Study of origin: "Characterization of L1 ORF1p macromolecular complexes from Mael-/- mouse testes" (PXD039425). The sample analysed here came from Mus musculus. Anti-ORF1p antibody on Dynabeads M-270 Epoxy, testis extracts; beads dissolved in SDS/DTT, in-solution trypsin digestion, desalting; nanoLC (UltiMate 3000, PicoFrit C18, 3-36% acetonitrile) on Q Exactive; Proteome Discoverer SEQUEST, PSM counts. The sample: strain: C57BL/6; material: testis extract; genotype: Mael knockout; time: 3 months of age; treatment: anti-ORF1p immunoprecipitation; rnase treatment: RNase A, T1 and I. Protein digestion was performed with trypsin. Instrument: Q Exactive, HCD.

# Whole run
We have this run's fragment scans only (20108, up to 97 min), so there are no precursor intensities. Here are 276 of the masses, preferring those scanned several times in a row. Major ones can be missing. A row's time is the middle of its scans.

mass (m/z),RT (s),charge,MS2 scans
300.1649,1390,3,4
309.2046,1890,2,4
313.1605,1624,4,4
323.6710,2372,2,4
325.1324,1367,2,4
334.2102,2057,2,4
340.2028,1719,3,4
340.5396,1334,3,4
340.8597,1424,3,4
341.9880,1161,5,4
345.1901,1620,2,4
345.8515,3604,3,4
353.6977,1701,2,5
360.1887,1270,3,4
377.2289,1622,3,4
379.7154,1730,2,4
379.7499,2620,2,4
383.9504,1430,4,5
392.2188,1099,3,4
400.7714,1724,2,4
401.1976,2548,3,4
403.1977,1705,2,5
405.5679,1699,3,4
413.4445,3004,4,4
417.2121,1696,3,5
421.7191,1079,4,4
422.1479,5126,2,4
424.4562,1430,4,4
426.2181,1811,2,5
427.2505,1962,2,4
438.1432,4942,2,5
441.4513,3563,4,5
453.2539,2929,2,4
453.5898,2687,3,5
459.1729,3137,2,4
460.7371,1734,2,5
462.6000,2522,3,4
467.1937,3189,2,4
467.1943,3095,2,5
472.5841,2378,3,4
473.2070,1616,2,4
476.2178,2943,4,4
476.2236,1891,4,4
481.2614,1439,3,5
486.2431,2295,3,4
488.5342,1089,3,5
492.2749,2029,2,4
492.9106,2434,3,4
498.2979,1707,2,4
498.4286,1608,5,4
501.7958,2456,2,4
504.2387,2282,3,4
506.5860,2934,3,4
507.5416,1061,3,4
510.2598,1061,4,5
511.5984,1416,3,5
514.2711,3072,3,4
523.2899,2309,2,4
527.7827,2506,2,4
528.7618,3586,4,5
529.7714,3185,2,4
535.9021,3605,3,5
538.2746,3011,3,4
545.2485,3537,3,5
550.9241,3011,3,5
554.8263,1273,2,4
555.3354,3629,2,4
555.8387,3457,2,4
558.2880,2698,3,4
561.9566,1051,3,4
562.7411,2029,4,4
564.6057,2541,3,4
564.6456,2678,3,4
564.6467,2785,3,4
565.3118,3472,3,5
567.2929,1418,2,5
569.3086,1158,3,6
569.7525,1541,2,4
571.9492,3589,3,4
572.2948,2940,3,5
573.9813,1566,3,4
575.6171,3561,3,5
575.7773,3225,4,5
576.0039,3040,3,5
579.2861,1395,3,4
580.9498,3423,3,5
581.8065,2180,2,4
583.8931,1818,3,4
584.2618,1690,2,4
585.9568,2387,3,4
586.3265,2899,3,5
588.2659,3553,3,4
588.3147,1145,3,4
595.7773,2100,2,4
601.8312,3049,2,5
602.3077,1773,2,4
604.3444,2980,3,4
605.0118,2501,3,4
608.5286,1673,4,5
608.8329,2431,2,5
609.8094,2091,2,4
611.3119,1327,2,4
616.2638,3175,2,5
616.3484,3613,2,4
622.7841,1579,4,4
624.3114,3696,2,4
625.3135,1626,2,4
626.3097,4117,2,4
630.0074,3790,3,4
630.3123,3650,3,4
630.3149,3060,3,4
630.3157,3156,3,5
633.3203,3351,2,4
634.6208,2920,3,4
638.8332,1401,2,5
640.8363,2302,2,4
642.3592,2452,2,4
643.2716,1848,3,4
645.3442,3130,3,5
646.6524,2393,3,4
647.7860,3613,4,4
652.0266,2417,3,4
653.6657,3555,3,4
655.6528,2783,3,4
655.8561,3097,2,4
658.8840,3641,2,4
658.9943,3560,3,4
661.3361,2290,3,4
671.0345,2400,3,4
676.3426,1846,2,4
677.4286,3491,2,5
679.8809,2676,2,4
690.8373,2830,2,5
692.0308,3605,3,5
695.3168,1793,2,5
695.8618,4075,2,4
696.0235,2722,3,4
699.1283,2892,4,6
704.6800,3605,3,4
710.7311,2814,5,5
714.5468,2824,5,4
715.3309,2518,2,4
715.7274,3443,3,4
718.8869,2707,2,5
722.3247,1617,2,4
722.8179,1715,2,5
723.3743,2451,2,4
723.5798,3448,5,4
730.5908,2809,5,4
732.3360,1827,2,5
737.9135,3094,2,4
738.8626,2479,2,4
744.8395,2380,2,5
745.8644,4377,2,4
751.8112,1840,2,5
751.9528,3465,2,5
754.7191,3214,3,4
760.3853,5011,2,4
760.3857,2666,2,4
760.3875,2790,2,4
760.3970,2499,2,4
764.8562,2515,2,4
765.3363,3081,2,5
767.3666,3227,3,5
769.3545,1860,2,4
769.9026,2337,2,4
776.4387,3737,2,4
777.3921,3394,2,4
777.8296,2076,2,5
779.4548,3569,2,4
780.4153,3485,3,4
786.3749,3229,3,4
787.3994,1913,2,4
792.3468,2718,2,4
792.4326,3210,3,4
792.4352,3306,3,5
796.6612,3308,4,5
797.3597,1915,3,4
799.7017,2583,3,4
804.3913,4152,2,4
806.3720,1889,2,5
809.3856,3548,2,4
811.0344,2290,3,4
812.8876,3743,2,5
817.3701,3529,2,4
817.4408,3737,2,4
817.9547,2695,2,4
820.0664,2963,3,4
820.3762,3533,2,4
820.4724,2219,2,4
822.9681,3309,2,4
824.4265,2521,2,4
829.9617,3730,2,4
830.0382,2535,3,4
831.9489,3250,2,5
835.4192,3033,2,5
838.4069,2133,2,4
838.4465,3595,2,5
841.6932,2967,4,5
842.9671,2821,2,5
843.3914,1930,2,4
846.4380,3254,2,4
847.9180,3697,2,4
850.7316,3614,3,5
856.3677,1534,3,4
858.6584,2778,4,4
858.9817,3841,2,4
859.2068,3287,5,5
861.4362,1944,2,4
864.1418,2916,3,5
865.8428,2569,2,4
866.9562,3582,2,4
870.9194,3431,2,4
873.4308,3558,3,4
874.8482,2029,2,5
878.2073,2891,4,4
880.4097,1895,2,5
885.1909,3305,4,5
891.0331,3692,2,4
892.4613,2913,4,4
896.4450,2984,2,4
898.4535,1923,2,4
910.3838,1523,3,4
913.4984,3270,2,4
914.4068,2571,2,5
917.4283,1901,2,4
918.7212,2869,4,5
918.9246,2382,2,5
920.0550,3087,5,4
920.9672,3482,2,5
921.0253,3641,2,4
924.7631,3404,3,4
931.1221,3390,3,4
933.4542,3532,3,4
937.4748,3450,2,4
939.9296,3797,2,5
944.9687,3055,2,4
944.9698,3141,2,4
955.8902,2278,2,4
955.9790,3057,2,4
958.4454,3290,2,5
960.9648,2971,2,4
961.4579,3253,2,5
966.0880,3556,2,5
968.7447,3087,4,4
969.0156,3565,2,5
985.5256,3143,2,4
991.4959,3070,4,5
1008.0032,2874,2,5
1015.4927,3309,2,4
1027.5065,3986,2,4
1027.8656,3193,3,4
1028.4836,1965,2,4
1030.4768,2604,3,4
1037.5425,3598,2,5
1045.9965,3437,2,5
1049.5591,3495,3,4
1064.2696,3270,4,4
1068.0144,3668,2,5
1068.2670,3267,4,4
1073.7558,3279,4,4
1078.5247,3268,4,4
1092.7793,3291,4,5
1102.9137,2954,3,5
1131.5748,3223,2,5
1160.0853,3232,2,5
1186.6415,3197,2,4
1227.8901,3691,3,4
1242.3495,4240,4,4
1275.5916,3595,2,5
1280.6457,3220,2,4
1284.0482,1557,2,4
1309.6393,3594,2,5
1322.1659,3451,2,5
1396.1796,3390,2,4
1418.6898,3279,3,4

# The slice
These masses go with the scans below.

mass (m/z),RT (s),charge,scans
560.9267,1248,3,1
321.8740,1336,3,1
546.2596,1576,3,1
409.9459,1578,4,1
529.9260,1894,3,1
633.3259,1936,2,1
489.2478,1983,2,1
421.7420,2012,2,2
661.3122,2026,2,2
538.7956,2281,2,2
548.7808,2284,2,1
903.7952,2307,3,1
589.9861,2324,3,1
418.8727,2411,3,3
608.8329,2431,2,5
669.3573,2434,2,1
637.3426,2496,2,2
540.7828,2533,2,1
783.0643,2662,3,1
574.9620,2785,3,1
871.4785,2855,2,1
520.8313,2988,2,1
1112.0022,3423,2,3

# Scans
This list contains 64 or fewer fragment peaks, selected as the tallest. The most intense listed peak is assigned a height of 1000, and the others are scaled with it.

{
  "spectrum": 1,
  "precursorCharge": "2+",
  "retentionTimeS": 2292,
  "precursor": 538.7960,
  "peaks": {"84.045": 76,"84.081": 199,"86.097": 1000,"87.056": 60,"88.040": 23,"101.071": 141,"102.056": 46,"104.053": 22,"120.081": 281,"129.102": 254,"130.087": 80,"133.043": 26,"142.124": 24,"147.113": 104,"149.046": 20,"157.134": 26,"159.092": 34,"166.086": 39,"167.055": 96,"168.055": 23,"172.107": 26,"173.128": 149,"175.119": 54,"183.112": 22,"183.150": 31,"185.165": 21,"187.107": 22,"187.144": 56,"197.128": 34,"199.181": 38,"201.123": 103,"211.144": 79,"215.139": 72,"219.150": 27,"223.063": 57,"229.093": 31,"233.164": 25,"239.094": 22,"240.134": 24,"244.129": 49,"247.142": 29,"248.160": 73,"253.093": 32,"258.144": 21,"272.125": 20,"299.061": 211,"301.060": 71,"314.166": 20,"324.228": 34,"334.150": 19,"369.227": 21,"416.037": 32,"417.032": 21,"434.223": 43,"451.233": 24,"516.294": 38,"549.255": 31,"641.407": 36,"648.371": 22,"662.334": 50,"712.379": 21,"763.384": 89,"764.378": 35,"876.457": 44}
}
Annotation: y1 +K 147.113, y2 +T 248.160, y4 +GE 434.223, y5 +D 549.255, y6 +I 662.334, y7 +T 763.384, y8 +I 876.457, b2 +LS 201.123, y1-H2O 129.102, y1-NH3 130.087, b2-H2O 183.112, a2 173.128, imm(E-H2O) 84.045, imm(K-NH3) 84.081, imm(L/I) 86.097, imm(D) 88.040, imm(E) 102.056
Candidates:
#1 LSITIDGETK [high]

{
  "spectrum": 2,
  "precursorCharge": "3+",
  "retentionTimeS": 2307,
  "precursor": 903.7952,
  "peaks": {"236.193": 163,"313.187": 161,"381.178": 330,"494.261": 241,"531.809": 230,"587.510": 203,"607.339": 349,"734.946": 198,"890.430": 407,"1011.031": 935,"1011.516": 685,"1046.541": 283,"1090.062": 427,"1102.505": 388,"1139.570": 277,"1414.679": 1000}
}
Annotation: y9 890.430, y11 +PD 1102.505, y14 +PSK 1414.679, y20++ 1011.031, y22++ +SA 1090.062, y23++ +V 1139.570, b22++ 1046.541, int(PSK) 313.187, int(PGPE) 381.178, int(PGPEL) 494.261, int(PGPELL) 607.339
Candidates:
#1 VGSSTVSAPGPELLPSKPDGSQGGELSR [fairly high]

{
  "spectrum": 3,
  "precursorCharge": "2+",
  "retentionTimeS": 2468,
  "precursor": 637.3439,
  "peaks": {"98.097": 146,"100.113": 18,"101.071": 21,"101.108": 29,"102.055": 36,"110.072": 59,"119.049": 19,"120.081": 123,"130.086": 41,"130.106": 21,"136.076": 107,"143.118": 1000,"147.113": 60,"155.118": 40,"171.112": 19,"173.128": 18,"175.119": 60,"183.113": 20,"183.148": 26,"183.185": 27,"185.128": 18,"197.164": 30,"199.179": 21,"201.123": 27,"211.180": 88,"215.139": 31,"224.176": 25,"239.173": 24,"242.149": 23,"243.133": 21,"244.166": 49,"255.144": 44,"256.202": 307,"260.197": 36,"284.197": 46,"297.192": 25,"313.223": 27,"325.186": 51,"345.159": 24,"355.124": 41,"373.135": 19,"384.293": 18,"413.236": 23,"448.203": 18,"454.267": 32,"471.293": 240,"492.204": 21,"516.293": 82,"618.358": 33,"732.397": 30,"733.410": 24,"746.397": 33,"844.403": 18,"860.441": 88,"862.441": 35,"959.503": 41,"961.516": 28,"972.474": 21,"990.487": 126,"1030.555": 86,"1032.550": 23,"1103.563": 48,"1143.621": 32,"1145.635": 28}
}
Annotation: y1 +K 147.113, y2 +I 260.197, y4 +PN 471.293, y5 +F 618.358, y6 +N 732.397, y8 +EE 990.487, y9 +I 1103.563, b1 +[+57.0215]-I 171.112, b2 +I 284.197, b3 +E 413.236, y1-NH3 130.086, y4-NH3 454.267, y8-H2O 972.474, a1 143.118, a2 256.202, int(IE-CO) 215.139, int(IE) 243.133, int(PNI) 325.186, int(EEN-H2O) 355.124, int(EEN) 373.135, imm(K) 101.108, imm(E) 102.055, imm(F) 120.081
Candidates:
#1 [+57.0215]-IIEENFPNIK [low]
#2 [+57.0215]-IIEENFPNLK [low]

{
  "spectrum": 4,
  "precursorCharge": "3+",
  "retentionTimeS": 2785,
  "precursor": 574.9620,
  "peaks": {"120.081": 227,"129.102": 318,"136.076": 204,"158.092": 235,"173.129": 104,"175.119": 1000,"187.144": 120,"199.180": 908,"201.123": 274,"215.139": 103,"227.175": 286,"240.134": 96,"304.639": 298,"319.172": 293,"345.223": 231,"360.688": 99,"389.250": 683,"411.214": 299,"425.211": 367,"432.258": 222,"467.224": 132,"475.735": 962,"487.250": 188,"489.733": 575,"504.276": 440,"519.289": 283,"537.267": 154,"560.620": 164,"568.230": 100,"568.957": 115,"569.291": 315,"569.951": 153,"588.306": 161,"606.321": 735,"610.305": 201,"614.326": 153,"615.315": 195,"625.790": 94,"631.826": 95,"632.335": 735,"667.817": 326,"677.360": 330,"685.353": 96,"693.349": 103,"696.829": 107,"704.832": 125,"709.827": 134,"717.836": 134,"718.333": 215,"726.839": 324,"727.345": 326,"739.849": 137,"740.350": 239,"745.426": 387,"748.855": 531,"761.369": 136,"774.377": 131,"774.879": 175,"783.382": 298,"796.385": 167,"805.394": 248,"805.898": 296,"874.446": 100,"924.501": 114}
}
Annotation: y1 +R 175.119, y3 +TI 389.250, y4 +D 504.276, y5 +Q 632.335, y6 +I 745.426, y12++ 748.855, y13++ +L 805.394, y13+++ 537.267, b2 +IL 227.175, y1-NH3 158.092, y4-NH3 487.250, y5-H2O 614.326, y5-NH3 615.315, y10-NH3++ 625.790, y12-H2O++ 739.849, y13-H2O++ 796.385, a2 199.180, precursor-H2O+++ 568.957, precursor-NH3+++ 569.291, int(LT-CO) 187.144, int(LT) 215.139, y12-H2O++ iso1 740.350, y13++ iso1 805.898
Candidates:
#1 ILTQNIQEIQDTIR + a calcium ion in place of two protons (+37.947 Da) (site open) [fairly high]

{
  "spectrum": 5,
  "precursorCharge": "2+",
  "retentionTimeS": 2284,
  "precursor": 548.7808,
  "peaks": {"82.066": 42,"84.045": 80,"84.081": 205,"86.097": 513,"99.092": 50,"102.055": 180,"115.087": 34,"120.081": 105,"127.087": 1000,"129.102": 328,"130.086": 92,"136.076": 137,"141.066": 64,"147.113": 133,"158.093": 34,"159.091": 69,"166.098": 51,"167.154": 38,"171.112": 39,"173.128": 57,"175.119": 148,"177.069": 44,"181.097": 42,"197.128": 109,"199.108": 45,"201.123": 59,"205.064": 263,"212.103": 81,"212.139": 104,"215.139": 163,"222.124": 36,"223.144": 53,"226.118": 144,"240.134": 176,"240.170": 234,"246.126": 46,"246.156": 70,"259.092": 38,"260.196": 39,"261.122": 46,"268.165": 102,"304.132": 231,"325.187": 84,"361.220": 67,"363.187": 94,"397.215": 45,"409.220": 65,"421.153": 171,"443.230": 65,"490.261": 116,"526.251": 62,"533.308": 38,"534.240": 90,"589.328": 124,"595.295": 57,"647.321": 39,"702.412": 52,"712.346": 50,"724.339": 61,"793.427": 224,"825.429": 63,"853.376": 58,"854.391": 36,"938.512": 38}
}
Annotation: y1 +K 147.113, y2 +I 260.196, y4 +C[+57.0215]I 533.308, y6 +PY 793.427, y6++ 397.215, b2 +M[+15.9949]G 205.064, b3 +V 304.132, y1-H2O 129.102, y1-NH3 130.086, b2-CH4SO 141.066, b3-CH4SO 240.134, a2 177.069, int(PYC[+57.0215]) 421.153, int(PYC[+57.0215]I) 534.240, int(PYC[+57.0215]II) 647.321, imm(K-NH3) 84.081, imm(L/I) 86.097, imm(Y) 136.076
Candidates:
#1 M[+15.9949]GVPYC[+57.0215]IIK [high]
Apparently also in the isolation window: KVPQVSTPTLVEVSR/3 at m/z 547.32, with y1 175.119, y3 361.220, y4 490.261, y5 589.328, y6 702.412

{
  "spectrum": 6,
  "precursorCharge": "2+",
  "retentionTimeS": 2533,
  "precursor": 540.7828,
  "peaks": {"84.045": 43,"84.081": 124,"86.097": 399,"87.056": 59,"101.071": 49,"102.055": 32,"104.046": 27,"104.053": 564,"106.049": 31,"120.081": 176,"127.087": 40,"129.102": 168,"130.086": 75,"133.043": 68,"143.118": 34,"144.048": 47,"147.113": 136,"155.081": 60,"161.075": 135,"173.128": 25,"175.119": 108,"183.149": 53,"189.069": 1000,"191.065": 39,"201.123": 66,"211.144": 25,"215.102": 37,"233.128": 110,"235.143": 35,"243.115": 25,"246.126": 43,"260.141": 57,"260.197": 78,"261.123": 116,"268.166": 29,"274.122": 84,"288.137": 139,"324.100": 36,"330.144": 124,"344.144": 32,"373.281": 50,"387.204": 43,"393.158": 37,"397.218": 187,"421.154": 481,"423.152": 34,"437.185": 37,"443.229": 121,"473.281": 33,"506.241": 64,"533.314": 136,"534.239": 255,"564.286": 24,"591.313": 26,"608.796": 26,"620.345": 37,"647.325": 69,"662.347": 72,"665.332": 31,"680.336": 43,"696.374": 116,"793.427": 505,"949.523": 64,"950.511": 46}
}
Relative to scan 5, this peptide measures about 16.00 Da lighter. Shared peaks include that scan's y1, y2, y4, y6 and y6++. Shifted by that mass: scan 5's b2 to 189.069, b3 to 288.137.
Annotation: y1 +K 147.113, y2 +I 260.197, y3 +I 373.281, y4 +C[+57.0215] 533.314, y5 +Y 696.374, y6 +P 793.427, y6++ 397.218, y8 +GV 949.523, b2 +MG 189.069, b3 +V 288.137, y1-H2O 129.102, y1-NH3 130.086, a2 161.075, a3 260.141, int(PY-CO) 233.128, int(C[+57.0215]I-CO) 246.126, int(PY) 261.123, int(C[+57.0215]I) 274.122, int(YC[+57.0215]) 324.100, int(C[+57.0215]II) 387.204, int(PYC[+57.0215]) 421.154, int(YC[+57.0215]I) 437.185, int(PYC[+57.0215]I) 534.239, int(PYC[+57.0215]II) 647.325, imm(K-NH3) 84.081, imm(L/I) 86.097, imm(M) 104.053, imm(C(cam)) 133.043
Candidates:
#1 MGVPYC[+57.0215]IIK [high]

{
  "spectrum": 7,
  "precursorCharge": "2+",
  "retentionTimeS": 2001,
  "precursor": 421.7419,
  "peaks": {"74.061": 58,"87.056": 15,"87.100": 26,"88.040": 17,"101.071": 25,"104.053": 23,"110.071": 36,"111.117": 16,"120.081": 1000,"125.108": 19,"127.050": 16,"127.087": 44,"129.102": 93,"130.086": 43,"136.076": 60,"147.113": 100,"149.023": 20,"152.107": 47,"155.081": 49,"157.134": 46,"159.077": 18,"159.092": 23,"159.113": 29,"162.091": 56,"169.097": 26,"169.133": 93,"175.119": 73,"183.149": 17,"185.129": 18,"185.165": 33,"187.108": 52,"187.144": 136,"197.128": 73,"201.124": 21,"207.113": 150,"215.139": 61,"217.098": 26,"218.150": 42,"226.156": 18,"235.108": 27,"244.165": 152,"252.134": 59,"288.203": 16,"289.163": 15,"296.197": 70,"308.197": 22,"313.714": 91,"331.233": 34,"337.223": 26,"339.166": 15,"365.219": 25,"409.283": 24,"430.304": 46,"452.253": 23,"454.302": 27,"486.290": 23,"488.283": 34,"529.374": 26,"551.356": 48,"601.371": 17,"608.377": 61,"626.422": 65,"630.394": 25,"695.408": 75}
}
Annotation: y1 +K 147.113, y2 +P 244.165, y4 +PL 454.302, y5 +P 551.356, y6 +G 608.377, y7 +S 695.408, b2 +FS 235.108, y1-H2O 129.102, y1-NH3 130.086, y2-H2O 226.156, b2-H2O 217.098, a2 207.113, int(GP-CO) 127.087, int(GP) 155.081, int(GPP) 252.134, int(PPL) 308.197, int(SGPP) 339.166, int(GPPL) 365.219, imm(F) 120.081
Candidates:
#1 FSGPPLPK [high]

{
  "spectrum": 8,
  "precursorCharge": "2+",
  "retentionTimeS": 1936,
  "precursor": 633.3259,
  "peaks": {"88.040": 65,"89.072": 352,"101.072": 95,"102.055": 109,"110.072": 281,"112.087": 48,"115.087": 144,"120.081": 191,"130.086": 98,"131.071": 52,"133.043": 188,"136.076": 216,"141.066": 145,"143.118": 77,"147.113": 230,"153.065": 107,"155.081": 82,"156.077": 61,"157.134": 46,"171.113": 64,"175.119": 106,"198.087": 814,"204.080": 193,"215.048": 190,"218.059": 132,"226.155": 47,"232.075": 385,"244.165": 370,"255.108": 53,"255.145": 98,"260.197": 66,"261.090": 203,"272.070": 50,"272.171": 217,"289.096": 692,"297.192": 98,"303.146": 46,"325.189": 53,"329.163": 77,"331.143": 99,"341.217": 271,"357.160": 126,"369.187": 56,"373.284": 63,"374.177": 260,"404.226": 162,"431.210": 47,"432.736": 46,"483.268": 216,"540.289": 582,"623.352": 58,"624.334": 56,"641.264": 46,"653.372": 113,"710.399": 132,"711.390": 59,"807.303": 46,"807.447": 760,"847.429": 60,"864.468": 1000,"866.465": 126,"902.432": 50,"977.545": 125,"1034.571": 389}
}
Annotation: y1 +R 175.119, y2 +P 272.171, y4 +PN 483.268, y5 +G 540.289, y6 +L 653.372, y7 +G 710.399, y8 +P 807.447, y8++ 404.226, y9 +G 864.468, y9++ 432.736, y10 +L 977.545, y11 +G 1034.571, b2 +AC[+57.0215] 232.075, b3 +G 289.096, y2-NH3 255.145, y3-NH3 369.187, a2 204.080, int(GL-CO) 143.118, int(GP) 155.081, int(GL) 171.113, int(C[+57.0215]G) 218.059, int(GLGP) 325.189, int(C[+57.0215]GL) 331.143, imm(R-NH3) 112.087, imm(C(cam)) 133.043
Candidates:
#1 AC[+57.0215]GLGPGLGPNPR [high]

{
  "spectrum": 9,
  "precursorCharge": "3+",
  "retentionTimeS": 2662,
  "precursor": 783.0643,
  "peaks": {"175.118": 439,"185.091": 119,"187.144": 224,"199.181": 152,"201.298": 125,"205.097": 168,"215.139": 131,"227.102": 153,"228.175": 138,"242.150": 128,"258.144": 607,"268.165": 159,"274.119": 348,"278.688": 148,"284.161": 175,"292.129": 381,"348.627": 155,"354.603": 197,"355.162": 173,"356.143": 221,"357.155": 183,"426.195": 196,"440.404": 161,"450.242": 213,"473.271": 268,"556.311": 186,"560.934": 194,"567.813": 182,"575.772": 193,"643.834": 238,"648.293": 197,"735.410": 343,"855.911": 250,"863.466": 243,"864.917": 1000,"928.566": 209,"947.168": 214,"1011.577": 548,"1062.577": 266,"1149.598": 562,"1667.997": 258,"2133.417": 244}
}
Annotation: y1 +R 175.118, y3 +FQ 450.242, y6 +SVV 735.410, y8 +GA 863.466, y10 +AQ 1062.577, y11 +S 1149.598, y12++ +H 643.834, y16++ 864.917, b2 +FG 205.097, b3 +S 292.129, y16-H2O++ 855.911, b3-H2O 274.119, int(LT-CO) 187.144, int(LT) 215.139, int(PE) 227.102, int(GSL) 258.144, int(PEE) 356.143
Candidates:
#1 FGSLTLPEESHSAQGASVVFQR [fairly high]
Apparently also in the isolation window: LGASNLPAGISLPASAK/2 at m/z 783.94, with b3 242.150, y5 473.271, b6 556.311, y11 1011.577

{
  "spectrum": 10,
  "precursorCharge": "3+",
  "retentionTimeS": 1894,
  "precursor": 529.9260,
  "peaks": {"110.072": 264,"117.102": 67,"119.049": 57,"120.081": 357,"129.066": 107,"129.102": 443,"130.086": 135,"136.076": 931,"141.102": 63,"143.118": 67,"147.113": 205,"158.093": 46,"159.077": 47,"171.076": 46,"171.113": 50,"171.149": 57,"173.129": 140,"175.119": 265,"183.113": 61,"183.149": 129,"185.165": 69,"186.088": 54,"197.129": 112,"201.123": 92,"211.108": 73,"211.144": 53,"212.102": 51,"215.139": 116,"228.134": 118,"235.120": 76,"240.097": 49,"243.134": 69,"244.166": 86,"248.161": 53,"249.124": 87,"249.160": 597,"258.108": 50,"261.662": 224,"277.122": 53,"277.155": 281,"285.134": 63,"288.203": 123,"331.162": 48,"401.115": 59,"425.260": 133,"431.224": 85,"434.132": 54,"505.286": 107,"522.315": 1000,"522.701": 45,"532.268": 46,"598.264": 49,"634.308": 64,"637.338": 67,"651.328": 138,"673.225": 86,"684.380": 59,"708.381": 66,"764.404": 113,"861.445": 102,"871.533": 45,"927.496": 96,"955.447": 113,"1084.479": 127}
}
Annotation: y1 +R 175.119, y2 +L 288.203, y3 +H 425.260, y4 +P 522.315, y4++ 261.662, y5 +D 637.338, y6 +A 708.381, y8 +C[+57.0215]S 955.447, y9 +E 1084.479, b2 +YL 277.155, y1-NH3 158.093, y4-NH3 505.286, y10-NH3++ 598.264, a2 249.160, int(SA) 159.077, int(VQ) 228.134, int(PH) 235.120, int(QE-H2O) 240.097, int(QE) 258.108, int(C[+57.0215]SAD) 434.132, imm(H) 110.072, imm(Y) 136.076
Candidates:
#1 YLVQEC[+57.0215]SADPHLR [high]

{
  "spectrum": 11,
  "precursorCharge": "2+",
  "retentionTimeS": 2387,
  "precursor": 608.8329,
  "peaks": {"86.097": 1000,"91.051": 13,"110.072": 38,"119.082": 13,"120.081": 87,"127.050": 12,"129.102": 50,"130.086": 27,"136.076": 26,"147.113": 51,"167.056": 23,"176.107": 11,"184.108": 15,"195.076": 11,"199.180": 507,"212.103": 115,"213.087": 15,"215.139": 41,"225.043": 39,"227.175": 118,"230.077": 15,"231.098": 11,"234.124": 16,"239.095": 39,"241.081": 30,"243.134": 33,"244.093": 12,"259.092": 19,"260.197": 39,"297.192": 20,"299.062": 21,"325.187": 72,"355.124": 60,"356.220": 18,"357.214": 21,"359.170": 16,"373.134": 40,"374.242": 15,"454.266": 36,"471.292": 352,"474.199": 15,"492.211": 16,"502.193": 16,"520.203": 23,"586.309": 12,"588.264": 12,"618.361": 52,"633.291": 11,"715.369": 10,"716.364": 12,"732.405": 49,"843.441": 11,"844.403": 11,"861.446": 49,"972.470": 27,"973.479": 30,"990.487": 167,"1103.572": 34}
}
Annotation: y1 +K 147.113, y2 +I 260.197, y3 +N 374.242, y4 +P 471.292, y5 +F 618.361, y6 +N 732.405, y7 +E 861.446, y8 +E 990.487, y9 +I 1103.572, b2 +II 227.175, b3 +E 356.220, y1-H2O 129.102, y1-NH3 130.086, y3-NH3 357.214, y4-NH3 454.266, y8-H2O 972.470, a2 199.180, int(PN-CO) 184.108, int(PN) 212.103, int(IE-CO) 215.139, int(EE-CO) 231.098, int(EE-H2O) 241.081, int(IE) 243.134, int(EN) 244.093, int(EE) 259.092, int(PNI) 325.187, int(EEN-H2O) 355.124, int(NFP) 359.170, int(EEN) 373.134, int(EENF) 520.203, imm(L/I) 86.097, imm(F) 120.081, y8-H2O iso1 973.479
Candidates:
#1 IIEENFPNIK [low]
#2 IIEENFPNLK [low]

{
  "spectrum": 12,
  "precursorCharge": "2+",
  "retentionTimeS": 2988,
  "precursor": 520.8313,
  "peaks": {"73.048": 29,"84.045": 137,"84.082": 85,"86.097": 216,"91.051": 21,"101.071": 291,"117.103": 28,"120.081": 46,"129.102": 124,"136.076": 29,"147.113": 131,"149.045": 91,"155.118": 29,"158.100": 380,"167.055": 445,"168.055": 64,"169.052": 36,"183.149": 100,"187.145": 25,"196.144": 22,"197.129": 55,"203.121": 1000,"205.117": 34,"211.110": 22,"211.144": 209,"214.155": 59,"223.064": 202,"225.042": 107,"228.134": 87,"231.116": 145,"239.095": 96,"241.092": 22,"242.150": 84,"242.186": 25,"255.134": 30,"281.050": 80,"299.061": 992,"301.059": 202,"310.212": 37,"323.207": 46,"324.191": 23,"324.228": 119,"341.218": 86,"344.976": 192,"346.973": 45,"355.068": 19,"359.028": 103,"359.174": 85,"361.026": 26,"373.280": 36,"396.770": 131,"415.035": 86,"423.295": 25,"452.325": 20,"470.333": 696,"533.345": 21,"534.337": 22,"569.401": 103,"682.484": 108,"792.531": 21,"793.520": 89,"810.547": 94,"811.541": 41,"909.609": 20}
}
Annotation: y1 +K 147.113, y3 +LL 373.280, y4 +P 470.333, y5 +V 569.401, y6 +L 682.484, y7 +Q 810.547, y8 +V 909.609, b2 +MV 231.116, b3 +Q 359.174, y1-H2O 129.102, y2-H2O 242.186, y4-H2O 452.325, y7-NH3 793.520, a2 203.121, int(LVP) 310.212, int(PLL) 324.228, int(VQL) 341.218, int(LVPL) 423.295, imm(Q-NH3) 84.045, imm(K-NH3) 84.082, imm(L/I) 86.097, imm(Q) 101.071
Candidates:
#1 MVQLVPLLK [high]

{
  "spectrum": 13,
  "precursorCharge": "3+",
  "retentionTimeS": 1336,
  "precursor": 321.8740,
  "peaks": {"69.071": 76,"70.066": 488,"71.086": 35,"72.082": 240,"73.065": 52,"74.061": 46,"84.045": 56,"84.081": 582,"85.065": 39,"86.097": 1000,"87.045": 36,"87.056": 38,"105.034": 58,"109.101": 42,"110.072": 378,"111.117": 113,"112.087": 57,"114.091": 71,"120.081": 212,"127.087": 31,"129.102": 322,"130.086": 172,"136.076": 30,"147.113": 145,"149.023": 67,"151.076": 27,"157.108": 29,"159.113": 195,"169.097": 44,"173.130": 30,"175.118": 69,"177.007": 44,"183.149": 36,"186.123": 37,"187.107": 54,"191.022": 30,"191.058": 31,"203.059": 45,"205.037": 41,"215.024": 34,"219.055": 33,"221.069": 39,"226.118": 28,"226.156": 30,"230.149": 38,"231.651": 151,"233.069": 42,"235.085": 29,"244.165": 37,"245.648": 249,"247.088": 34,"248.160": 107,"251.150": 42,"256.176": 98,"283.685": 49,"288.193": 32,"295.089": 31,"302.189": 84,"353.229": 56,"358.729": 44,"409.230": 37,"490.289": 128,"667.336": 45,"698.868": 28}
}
Annotation: y1 +K 147.113, y1++ 74.061, y2 +T 248.160, b2 +RV 256.176, b3 +P 353.229, b4 +H 490.289, b4++ 245.648, b5++ +L 302.189, b6++ +L 358.729, y1-H2O 129.102, y1-NH3 130.086, y2-H2O 230.149, b2-NH3++ 120.081, int(HL) 251.150, imm(P) 70.066, imm(V) 72.082, imm(K-NH3) 84.081, imm(L/I) 86.097, imm(H) 110.072, imm(R-NH3) 112.087
Candidates:
#1 RVPHLLTK [high]

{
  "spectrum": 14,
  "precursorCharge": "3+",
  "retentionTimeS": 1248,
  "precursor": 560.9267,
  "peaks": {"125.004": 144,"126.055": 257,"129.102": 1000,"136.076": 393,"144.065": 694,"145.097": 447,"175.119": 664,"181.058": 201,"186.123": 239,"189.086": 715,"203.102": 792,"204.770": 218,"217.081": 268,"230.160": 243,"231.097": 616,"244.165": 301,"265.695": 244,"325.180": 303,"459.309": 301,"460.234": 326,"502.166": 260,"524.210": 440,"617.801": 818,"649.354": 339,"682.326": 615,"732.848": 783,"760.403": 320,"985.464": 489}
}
Annotation: y1 +R 175.119, y3 +KR 459.309, y3++ 230.160, y7++ 460.234, y10++ +DSI 617.801, y11++ +E 682.326, y12++ +T 732.848, b2 +DT 217.081, a2 189.086
Candidates:
#1 DTTEDSITEDDKRR [fairly high]

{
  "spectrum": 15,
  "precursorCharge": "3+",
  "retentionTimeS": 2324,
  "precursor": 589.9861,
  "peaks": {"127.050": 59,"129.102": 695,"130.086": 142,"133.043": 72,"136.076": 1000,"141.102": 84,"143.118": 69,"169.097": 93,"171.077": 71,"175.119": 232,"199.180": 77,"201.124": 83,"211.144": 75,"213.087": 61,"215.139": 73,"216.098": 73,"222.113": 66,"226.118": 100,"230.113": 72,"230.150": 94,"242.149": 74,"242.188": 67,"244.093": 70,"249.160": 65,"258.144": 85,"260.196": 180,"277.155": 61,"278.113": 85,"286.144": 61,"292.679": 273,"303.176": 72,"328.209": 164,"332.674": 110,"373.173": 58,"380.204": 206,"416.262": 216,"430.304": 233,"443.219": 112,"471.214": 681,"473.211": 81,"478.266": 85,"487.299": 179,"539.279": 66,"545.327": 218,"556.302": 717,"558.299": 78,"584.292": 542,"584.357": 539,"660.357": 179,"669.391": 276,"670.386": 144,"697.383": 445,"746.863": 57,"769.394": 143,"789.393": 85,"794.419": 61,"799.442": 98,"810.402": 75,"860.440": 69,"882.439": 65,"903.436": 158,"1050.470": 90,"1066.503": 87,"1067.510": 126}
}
Annotation: y1 +R 175.119, y2 +Q 303.176, y3 +L 416.262, y4 +A 487.299, y5 +P 584.357, y5++ 292.679, y7 +TN 799.442, y14+++ 556.302, b2 +TK 230.150, b4 +FT 478.266, b6 +QY 769.394, b10-NH3++ 584.292, imm(Y) 136.076
Candidates:
#1 TKFTQYLSTNPALQR [high]

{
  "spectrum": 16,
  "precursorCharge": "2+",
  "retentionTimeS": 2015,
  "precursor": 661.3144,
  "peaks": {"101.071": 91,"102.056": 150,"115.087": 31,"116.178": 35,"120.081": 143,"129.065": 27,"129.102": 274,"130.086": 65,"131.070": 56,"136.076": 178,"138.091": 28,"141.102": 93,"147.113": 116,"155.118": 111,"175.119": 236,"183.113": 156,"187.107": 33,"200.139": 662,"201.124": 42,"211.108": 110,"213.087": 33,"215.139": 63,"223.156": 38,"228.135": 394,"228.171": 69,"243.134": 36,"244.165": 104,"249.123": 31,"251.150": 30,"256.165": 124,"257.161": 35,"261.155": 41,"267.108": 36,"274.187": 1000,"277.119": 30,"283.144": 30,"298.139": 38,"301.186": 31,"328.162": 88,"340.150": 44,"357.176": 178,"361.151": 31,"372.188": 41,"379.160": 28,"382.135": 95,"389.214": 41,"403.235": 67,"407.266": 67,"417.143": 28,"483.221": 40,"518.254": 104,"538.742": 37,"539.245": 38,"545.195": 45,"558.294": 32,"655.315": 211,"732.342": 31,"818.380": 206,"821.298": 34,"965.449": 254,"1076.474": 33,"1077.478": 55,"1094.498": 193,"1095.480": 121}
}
Annotation: y1 +R 175.119, y2 +V 274.187, y3 +D 389.214, y4 +E 518.254, y5 +H 655.315, y5++ 328.162, y6 +Y 818.380, y7 +F 965.449, y7++ 483.221, y8 +E 1094.498, b2 +NL 228.135, b3 +E 357.176, y2-NH3 257.161, y3-NH3 372.188, y8-H2O 1076.474, y8-H2O++ 538.742, b2-NH3 211.108, b3-NH3 340.150, a2 200.139, int(LE-CO) 215.139, int(LE) 243.134, int(EF-CO) 249.123, int(HE) 267.108, int(EF) 277.119, int(HED) 382.135, int(YHED) 545.195, imm(E) 102.056, imm(F) 120.081, imm(Y) 136.076, y8-H2O++ iso1 539.245
Candidates:
#1 NLEFYHEDVR [high]

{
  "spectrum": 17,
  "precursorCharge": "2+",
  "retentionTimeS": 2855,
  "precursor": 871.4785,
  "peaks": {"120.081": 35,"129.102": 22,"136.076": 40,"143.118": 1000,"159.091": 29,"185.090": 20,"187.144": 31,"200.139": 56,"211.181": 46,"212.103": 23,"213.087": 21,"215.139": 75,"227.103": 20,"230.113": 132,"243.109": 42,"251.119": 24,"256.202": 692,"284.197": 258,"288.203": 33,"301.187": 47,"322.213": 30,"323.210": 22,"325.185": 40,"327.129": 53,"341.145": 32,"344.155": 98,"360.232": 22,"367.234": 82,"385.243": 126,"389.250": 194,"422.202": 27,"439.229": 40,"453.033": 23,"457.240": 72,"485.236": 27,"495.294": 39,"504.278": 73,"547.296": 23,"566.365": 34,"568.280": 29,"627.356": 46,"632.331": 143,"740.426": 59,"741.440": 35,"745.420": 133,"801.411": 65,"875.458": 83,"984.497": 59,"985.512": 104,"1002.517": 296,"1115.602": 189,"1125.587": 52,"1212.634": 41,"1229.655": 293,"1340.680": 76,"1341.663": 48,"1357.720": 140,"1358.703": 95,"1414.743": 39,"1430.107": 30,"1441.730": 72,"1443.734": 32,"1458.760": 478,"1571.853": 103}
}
Relative to scan 4, the neutral mass is about 19.08 Da heavier. The peaks in common include scan 4's y3, y4, y5 and y6.
Annotation: y2 +IR 288.203, y3 +T 389.250, y4 +D 504.278, y5 +Q 632.331, y6 +I 745.420, y8 +QE 1002.517, y9 +I 1115.602, y10 +N 1229.655, y11 +Q 1357.720, y12 +T 1458.760, y13 +L 1571.853, b2 +[+57.0215]-IL 284.197, b3 +T 385.243, b5 +QN 627.356, b6 +I 740.426, y8-H2O 984.497, y8-NH3 985.512, y10-NH3 1212.634, y11-NH3 1340.680, y12-NH3 1441.730, b3-H2O 367.234, b4-H2O 495.294, a1 143.118, a2 256.202, int(LT-CO) 187.144, int(TQ-H2O) 212.103, int(LT) 215.139, int(TQ) 230.113, int(QN) 243.109, int(TQN) 344.155, int(LTQN) 457.240, int(NIQE) 485.236
Candidates:
#1 [+57.0215]-ILTQNIQEIQDTIR [fairly high]

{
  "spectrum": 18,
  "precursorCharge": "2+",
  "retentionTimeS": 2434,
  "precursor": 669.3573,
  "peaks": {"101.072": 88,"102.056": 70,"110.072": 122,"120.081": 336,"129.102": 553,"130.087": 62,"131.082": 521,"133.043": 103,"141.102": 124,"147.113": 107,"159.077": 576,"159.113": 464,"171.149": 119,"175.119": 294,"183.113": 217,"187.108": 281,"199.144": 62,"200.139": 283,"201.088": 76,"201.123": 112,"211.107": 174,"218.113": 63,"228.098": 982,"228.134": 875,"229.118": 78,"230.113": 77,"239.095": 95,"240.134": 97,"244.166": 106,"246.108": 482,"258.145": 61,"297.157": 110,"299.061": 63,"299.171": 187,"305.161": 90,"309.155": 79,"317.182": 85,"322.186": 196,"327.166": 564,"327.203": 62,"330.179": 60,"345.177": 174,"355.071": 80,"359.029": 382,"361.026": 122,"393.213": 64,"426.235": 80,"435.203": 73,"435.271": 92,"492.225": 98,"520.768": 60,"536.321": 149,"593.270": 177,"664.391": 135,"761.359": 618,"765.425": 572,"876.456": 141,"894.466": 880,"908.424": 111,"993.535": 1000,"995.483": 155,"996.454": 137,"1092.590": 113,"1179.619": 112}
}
Annotation: y1 +R 175.119, y2 +F 322.186, y3 +L 435.271, y4 +T 536.321, y6 +TQ 765.425, y7 +E 894.466, y8 +V 993.535, b2 +SA 159.077, b3 +S 246.108, b4 +V 345.177, y2-NH3 305.161, y7-H2O 876.456, b3-H2O 228.098, b4-H2O 327.166, b5-H2O 426.235, a2 131.082, a3 218.113, a4 317.182, int(SV-CO) 159.113, int(VV-CO) 171.149, int(SV) 187.108, int(VV) 199.144, int(VE-CO) 201.123, int(VE-H2O) 211.107, int(VE) 229.118, int(TQ) 230.113, int(ASV-H2O) 240.134, int(ASV) 258.145, imm(Q) 101.072, imm(E) 102.056, imm(F) 120.081
Candidates:
#1 SASVVETQTLFR [high]
Apparently also in the isolation window: LNISFPATGC[+57.0215]QK/2 at m/z 668.34, with y1 147.113, b2 228.134, y3 435.203, y4 492.225, y5 593.270, y7 761.359, y8 908.424

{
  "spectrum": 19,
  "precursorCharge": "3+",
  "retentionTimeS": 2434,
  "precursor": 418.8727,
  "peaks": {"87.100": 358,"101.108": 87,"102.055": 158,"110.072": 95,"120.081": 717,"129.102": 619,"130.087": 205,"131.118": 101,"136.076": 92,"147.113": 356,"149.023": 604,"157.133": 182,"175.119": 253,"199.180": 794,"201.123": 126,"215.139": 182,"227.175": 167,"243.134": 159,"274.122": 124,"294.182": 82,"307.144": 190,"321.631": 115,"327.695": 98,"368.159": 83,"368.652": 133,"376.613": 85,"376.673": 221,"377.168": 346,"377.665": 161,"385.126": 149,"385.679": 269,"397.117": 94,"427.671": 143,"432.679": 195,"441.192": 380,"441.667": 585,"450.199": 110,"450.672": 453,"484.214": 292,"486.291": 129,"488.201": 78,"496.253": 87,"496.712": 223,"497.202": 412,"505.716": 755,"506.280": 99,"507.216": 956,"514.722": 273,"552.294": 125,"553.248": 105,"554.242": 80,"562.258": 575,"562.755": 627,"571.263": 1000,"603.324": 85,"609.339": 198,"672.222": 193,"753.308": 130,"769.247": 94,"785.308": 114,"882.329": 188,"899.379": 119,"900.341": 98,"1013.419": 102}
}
Annotation: y1 +K 147.113, y7++ 450.199, y8++ +E 514.722, y9++ +I 571.263, b2 +II 227.175, y1-H2O 129.102, y1-NH3 130.087, y7-H2O++ 441.192, y8-H2O++ 505.716, y9-H2O++ 562.258, y9-NH3++ 562.755, a2 199.180, imm(K) 101.108, imm(E) 102.055, imm(F) 120.081
Candidates:
#1 IIEENFPNIK plus a calcium ion in place of two protons (+37.947 Da), site not determined [very low]
#2 IIEENFPNLK with a calcium ion in place of two protons (+37.947 Da) (unlocalised) [very low]

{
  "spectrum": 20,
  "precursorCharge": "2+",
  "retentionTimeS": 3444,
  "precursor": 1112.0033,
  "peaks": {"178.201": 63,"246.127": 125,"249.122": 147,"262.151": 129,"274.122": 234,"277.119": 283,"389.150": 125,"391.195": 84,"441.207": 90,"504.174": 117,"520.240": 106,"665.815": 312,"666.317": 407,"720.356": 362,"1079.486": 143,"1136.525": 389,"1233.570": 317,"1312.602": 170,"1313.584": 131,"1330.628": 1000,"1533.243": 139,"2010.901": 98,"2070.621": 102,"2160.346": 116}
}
Annotation: y2 +SR 262.151, y3 +E 391.195, y4 +E 520.240, y6 +SL 720.356, y9 +PFD 1079.486, y10 +G 1136.525, y11 +P 1233.570, y12 +P 1330.628, y12++ 665.815, b2 +EF 277.119, y12-H2O 1312.602, y12-NH3 1313.584, a2 249.122, int(LC[+57.0215]-CO) 246.127, int(LC[+57.0215]) 274.122, int(C[+57.0215]LD) 389.150, int(C[+57.0215]LDD) 504.174, y12++ iso1 666.317
Candidates:
#1 EFLC[+57.0215]LDDPPGPFDSLEESR [high]

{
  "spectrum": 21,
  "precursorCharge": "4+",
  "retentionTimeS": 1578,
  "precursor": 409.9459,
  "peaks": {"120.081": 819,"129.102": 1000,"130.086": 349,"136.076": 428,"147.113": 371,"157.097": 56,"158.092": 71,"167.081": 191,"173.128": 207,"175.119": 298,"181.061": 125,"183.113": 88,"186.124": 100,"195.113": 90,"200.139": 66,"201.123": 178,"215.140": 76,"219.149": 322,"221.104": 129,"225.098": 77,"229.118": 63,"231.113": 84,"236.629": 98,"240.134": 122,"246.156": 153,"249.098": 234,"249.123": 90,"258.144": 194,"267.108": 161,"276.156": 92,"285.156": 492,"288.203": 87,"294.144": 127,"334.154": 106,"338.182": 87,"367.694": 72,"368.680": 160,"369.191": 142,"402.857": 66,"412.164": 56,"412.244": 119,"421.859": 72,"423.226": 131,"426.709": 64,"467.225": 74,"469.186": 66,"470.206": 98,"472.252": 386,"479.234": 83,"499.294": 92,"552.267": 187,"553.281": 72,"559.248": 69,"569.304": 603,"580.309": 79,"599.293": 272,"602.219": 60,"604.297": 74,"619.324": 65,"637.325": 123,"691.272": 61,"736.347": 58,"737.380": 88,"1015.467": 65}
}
Annotation: y1 +K 147.113, y2 +E 276.156, y3 +F 423.226, y4 +E 552.267, y6 +GK 737.380, y6++ 369.191, y7++ +N[+0.9840] 426.709, y8 +Y 1015.467, y1-H2O 129.102, y1-NH3 130.086, y2-H2O 258.144, b2-H2O 225.098, b3-H2O 338.182, b4-H2O 467.225, b8-H2O++ 470.206, imm(F) 120.081, imm(Y) 136.076
Candidates:
#1 QNLEHYN[+0.9840]GKEFEK [high]

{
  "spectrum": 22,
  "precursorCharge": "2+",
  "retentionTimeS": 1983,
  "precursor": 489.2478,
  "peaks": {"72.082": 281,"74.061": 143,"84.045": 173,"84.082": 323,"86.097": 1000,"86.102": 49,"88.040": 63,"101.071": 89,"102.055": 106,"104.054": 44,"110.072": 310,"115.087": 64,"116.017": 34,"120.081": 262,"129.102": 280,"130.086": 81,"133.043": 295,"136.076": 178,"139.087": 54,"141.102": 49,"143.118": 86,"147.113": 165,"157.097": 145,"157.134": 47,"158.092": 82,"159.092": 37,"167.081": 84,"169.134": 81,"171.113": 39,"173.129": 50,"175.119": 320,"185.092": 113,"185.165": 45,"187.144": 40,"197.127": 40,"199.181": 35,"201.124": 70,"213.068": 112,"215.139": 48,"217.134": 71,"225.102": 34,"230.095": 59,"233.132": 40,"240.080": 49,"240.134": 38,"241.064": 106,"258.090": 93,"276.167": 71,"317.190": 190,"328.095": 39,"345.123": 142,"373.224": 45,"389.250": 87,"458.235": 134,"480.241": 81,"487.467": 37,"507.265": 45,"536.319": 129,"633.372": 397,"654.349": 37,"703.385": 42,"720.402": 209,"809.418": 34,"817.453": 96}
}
Annotation: y1 +R 175.119, y2 +T 276.167, y3 +L 389.250, y4 +F 536.319, y5 +P 633.372, y5++ 317.190, y6 +S 720.402, y7 +P 817.453, b2 +C[+57.0215]P 258.090, b3 +S 345.123, y1-NH3 158.092, y6-NH3 703.385, b2-H2O 240.080, a1 133.043, a2 230.095, precursor-H2O++ 480.241, int(PS-CO) 157.097, int(PS-H2O) 167.081, int(PS) 185.092, int(LT-CO) 187.144, int(LT-H2O) 197.127, int(LT) 215.139, imm(T) 74.061, imm(L/I) 86.097, imm(F) 120.081
Candidates:
#1 C[+57.0215]PSPFLTR [high]

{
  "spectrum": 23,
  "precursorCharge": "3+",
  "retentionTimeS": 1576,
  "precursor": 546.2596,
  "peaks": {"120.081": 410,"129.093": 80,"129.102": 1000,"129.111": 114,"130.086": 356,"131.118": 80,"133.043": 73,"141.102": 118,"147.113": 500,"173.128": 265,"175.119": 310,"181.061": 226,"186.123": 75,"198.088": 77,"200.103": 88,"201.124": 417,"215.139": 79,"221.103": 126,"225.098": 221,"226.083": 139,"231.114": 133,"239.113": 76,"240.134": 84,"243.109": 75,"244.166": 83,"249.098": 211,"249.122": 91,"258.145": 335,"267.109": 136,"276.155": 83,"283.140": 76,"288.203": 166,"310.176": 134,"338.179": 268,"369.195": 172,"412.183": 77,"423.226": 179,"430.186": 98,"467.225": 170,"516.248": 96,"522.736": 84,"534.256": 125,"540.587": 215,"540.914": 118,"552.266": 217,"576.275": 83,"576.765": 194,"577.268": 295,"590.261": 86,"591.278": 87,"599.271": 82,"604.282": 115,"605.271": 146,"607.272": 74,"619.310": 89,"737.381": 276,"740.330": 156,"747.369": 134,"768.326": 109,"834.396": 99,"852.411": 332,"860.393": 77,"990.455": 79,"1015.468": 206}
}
The same neutral mass as scan 21, at another charge and at about the same time. Recurring here: that scan's y1, y2, y3, y4, y6, y6++ and y8.
Annotation: y1 +K 147.113, y2 +E 276.155, y3 +F 423.226, y4 +E 552.266, y6 +GK 737.381, y6++ 369.195, y7 +N[+0.9840] 852.411, y8 +Y 1015.468, y9++ +H 576.765, b2 +QN 243.109, y1-H2O 129.102, y1-NH3 130.086, y2-H2O 258.145, y4-H2O 534.256, y7-H2O 834.396, b2-H2O 225.098, b2-NH3 226.083, b3-H2O 338.179, b4-H2O 467.225, b5-H2O 604.282, b5-NH3 605.271, b6-NH3 768.326, precursor-NH3+++ 540.587, int(GK) 186.123, int(EH-CO) 239.113, int(EH-H2O) 249.098, int(EH) 267.109, imm(F) 120.081
Candidates:
#1 QNLEHYN[+0.9840]GKEFEK [high]

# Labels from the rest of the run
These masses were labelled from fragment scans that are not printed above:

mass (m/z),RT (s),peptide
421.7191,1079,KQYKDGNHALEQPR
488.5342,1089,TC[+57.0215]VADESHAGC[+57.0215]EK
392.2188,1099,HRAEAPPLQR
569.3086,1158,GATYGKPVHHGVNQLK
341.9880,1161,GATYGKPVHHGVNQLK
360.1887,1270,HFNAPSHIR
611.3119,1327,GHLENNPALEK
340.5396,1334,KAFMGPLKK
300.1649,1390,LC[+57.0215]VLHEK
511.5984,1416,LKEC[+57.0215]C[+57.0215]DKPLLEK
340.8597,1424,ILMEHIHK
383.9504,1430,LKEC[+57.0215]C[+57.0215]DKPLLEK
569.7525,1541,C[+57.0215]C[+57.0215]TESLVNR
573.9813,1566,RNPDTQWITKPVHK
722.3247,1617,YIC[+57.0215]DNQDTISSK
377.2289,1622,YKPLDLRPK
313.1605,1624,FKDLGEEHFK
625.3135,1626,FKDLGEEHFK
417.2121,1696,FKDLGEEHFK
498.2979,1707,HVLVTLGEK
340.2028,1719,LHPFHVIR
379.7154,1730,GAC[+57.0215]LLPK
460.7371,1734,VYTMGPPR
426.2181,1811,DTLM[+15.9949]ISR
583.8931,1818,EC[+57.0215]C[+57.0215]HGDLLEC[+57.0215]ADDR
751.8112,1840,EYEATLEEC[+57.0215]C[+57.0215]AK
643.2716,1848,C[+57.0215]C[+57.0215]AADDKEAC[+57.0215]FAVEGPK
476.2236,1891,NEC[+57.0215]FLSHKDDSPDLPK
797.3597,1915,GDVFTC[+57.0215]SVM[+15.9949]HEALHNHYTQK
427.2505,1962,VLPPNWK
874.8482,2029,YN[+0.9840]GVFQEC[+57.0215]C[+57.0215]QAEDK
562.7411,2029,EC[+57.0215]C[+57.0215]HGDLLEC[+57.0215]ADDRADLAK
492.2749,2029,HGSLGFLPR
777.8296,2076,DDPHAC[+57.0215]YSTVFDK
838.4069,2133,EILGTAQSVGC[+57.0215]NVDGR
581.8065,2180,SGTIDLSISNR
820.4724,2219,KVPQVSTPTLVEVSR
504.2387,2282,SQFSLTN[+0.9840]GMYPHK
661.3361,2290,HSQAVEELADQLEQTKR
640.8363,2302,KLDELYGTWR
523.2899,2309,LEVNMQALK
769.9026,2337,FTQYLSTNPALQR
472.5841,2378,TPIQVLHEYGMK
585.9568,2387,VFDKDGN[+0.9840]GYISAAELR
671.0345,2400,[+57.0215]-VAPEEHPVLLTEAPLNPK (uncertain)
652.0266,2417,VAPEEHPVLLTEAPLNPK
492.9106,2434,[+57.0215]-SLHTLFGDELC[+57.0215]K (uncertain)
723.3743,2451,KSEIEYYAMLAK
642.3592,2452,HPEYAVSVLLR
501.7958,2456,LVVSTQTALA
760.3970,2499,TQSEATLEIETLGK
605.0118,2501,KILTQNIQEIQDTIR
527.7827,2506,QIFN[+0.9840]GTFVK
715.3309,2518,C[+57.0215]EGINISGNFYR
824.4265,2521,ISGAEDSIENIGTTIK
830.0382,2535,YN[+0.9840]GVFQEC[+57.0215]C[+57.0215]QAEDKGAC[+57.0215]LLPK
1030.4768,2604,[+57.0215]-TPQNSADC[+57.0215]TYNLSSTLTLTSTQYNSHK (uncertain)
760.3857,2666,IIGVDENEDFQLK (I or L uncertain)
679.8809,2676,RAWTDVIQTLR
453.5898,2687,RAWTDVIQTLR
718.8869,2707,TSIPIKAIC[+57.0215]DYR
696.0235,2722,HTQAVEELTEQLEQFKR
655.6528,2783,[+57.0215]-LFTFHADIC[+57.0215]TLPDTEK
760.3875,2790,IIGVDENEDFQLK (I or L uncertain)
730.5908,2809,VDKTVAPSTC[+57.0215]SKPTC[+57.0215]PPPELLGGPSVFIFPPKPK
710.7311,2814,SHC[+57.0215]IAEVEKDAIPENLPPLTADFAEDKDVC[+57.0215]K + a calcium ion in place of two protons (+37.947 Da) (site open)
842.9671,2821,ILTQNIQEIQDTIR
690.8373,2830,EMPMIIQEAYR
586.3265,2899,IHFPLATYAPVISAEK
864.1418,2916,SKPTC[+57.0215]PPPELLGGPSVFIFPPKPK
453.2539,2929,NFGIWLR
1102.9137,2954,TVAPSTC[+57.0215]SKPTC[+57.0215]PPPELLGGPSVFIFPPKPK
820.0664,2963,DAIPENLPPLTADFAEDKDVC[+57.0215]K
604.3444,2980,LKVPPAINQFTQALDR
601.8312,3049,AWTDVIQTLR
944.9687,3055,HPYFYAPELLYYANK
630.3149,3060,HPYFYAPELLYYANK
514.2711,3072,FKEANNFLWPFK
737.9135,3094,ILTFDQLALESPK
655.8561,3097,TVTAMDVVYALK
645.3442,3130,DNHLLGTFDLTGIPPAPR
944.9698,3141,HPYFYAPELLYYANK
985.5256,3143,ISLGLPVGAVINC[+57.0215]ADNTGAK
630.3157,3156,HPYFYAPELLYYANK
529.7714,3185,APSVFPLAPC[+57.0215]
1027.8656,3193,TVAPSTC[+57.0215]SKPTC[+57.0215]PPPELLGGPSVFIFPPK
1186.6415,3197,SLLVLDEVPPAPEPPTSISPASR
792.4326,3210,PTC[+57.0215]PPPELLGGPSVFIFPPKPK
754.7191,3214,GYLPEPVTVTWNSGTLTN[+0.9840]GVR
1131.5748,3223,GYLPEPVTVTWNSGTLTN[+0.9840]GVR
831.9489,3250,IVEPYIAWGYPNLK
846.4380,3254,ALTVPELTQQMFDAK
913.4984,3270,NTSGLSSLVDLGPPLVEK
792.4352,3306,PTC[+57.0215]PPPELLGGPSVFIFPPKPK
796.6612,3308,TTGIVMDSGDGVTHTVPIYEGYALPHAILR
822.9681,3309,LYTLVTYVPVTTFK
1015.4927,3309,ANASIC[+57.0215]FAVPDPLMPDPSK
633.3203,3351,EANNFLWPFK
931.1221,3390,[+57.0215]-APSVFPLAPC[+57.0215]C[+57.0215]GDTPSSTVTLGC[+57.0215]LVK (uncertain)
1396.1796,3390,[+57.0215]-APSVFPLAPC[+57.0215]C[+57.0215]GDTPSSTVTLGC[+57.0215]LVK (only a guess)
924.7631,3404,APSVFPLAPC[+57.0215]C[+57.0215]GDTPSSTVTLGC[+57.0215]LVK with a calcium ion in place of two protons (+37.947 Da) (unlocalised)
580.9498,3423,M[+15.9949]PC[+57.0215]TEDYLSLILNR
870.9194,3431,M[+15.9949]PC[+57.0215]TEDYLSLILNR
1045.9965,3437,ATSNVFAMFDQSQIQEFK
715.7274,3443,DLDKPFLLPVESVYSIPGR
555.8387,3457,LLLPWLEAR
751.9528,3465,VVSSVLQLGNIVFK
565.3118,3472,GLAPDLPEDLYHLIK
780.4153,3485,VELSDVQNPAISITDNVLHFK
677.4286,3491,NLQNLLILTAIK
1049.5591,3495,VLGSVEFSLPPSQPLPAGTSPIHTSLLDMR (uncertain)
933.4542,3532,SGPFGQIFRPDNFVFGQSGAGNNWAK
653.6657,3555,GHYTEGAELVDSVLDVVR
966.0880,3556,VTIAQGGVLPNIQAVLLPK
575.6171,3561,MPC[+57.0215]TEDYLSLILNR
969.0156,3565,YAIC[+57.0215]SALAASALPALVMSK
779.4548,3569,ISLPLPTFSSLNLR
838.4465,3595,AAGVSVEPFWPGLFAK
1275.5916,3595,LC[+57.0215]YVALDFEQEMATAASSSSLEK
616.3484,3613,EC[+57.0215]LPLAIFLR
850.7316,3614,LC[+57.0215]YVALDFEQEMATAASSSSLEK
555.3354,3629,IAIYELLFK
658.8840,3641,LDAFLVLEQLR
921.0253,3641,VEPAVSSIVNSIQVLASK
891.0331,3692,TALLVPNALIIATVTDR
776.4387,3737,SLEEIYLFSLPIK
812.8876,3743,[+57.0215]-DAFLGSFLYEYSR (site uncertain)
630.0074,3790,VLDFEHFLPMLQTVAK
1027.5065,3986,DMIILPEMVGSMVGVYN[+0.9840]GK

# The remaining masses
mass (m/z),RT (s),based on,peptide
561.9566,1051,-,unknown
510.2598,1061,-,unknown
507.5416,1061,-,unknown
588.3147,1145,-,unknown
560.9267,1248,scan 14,DTTEDSITEDDKRR
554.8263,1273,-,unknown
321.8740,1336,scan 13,RVPHLLTK
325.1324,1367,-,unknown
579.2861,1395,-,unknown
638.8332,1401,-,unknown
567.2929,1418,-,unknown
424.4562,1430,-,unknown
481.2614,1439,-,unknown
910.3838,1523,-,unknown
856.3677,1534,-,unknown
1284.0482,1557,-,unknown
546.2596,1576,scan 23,QNLEHYN[+0.9840]GKEFEK
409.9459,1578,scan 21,QNLEHYN[+0.9840]GKEFEK
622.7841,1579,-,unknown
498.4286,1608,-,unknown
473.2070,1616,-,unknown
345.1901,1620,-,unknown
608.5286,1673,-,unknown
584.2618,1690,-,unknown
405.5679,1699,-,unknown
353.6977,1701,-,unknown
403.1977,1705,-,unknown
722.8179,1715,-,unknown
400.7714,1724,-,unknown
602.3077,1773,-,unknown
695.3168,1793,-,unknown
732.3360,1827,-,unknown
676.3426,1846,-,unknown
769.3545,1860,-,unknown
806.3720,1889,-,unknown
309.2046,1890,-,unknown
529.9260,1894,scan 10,YLVQEC[+57.0215]SADPHLR
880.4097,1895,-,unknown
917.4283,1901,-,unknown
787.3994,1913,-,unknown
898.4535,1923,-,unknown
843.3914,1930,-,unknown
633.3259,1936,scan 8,AC[+57.0215]GLGPGLGPNPR
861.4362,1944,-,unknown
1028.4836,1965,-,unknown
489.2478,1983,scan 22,C[+57.0215]PSPFLTR
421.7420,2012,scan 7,FSGPPLPK
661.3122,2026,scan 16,NLEFYHEDVR
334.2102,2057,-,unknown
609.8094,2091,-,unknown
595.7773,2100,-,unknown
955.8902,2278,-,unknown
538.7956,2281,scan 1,LSITIDGETK
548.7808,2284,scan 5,M[+15.9949]GVPYC[+57.0215]IIK
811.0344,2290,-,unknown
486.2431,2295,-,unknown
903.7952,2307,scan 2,VGSSTVSAPGPELLPSKPDGSQGGELSR
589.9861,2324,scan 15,TKFTQYLSTNPALQR
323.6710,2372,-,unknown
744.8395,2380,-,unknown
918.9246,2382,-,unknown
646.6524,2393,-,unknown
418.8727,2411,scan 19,"IIEENFPNIK, carrying a calcium ion in place of two protons (+37.947 Da) at an undetermined site (only a guess)"
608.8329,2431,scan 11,IIEENFPNIK (I or L uncertain)
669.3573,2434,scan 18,SASVVETQTLFR
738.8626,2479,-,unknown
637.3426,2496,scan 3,[+57.0215]-IIEENFPNIK (I or L uncertain)
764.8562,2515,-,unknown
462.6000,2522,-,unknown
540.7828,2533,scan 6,MGVPYC[+57.0215]IIK
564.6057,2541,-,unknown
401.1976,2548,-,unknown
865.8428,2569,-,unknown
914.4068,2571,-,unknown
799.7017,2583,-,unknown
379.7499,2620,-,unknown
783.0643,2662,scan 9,FGSLTLPEESHSAQGASVVFQR
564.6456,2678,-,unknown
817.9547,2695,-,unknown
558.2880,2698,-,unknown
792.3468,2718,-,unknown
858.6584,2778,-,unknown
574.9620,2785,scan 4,"ILTQNIQEIQDTIR, carrying a calcium ion in place of two protons (+37.947 Da) at an undetermined site"
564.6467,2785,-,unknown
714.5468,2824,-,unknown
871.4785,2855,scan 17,[+57.0215]-ILTQNIQEIQDTIR
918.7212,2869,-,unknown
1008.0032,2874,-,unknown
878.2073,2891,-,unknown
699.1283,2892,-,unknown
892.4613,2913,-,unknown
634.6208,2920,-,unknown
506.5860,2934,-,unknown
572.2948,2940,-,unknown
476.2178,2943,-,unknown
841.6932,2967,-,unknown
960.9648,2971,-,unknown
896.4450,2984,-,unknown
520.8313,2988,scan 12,MVQLVPLLK
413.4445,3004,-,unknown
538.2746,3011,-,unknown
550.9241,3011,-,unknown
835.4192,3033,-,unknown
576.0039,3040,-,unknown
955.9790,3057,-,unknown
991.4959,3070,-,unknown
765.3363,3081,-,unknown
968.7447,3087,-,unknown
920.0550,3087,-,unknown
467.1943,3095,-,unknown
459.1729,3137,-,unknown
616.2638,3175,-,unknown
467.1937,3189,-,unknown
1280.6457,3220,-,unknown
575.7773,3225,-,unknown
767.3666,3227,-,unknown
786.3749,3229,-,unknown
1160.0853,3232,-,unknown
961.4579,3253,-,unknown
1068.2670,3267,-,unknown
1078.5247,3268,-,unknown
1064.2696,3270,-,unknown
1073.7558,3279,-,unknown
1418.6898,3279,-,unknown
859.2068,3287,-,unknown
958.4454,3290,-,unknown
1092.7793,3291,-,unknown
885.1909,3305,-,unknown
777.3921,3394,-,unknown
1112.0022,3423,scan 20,EFLC[+57.0215]LDDPPGPFDSLEESR
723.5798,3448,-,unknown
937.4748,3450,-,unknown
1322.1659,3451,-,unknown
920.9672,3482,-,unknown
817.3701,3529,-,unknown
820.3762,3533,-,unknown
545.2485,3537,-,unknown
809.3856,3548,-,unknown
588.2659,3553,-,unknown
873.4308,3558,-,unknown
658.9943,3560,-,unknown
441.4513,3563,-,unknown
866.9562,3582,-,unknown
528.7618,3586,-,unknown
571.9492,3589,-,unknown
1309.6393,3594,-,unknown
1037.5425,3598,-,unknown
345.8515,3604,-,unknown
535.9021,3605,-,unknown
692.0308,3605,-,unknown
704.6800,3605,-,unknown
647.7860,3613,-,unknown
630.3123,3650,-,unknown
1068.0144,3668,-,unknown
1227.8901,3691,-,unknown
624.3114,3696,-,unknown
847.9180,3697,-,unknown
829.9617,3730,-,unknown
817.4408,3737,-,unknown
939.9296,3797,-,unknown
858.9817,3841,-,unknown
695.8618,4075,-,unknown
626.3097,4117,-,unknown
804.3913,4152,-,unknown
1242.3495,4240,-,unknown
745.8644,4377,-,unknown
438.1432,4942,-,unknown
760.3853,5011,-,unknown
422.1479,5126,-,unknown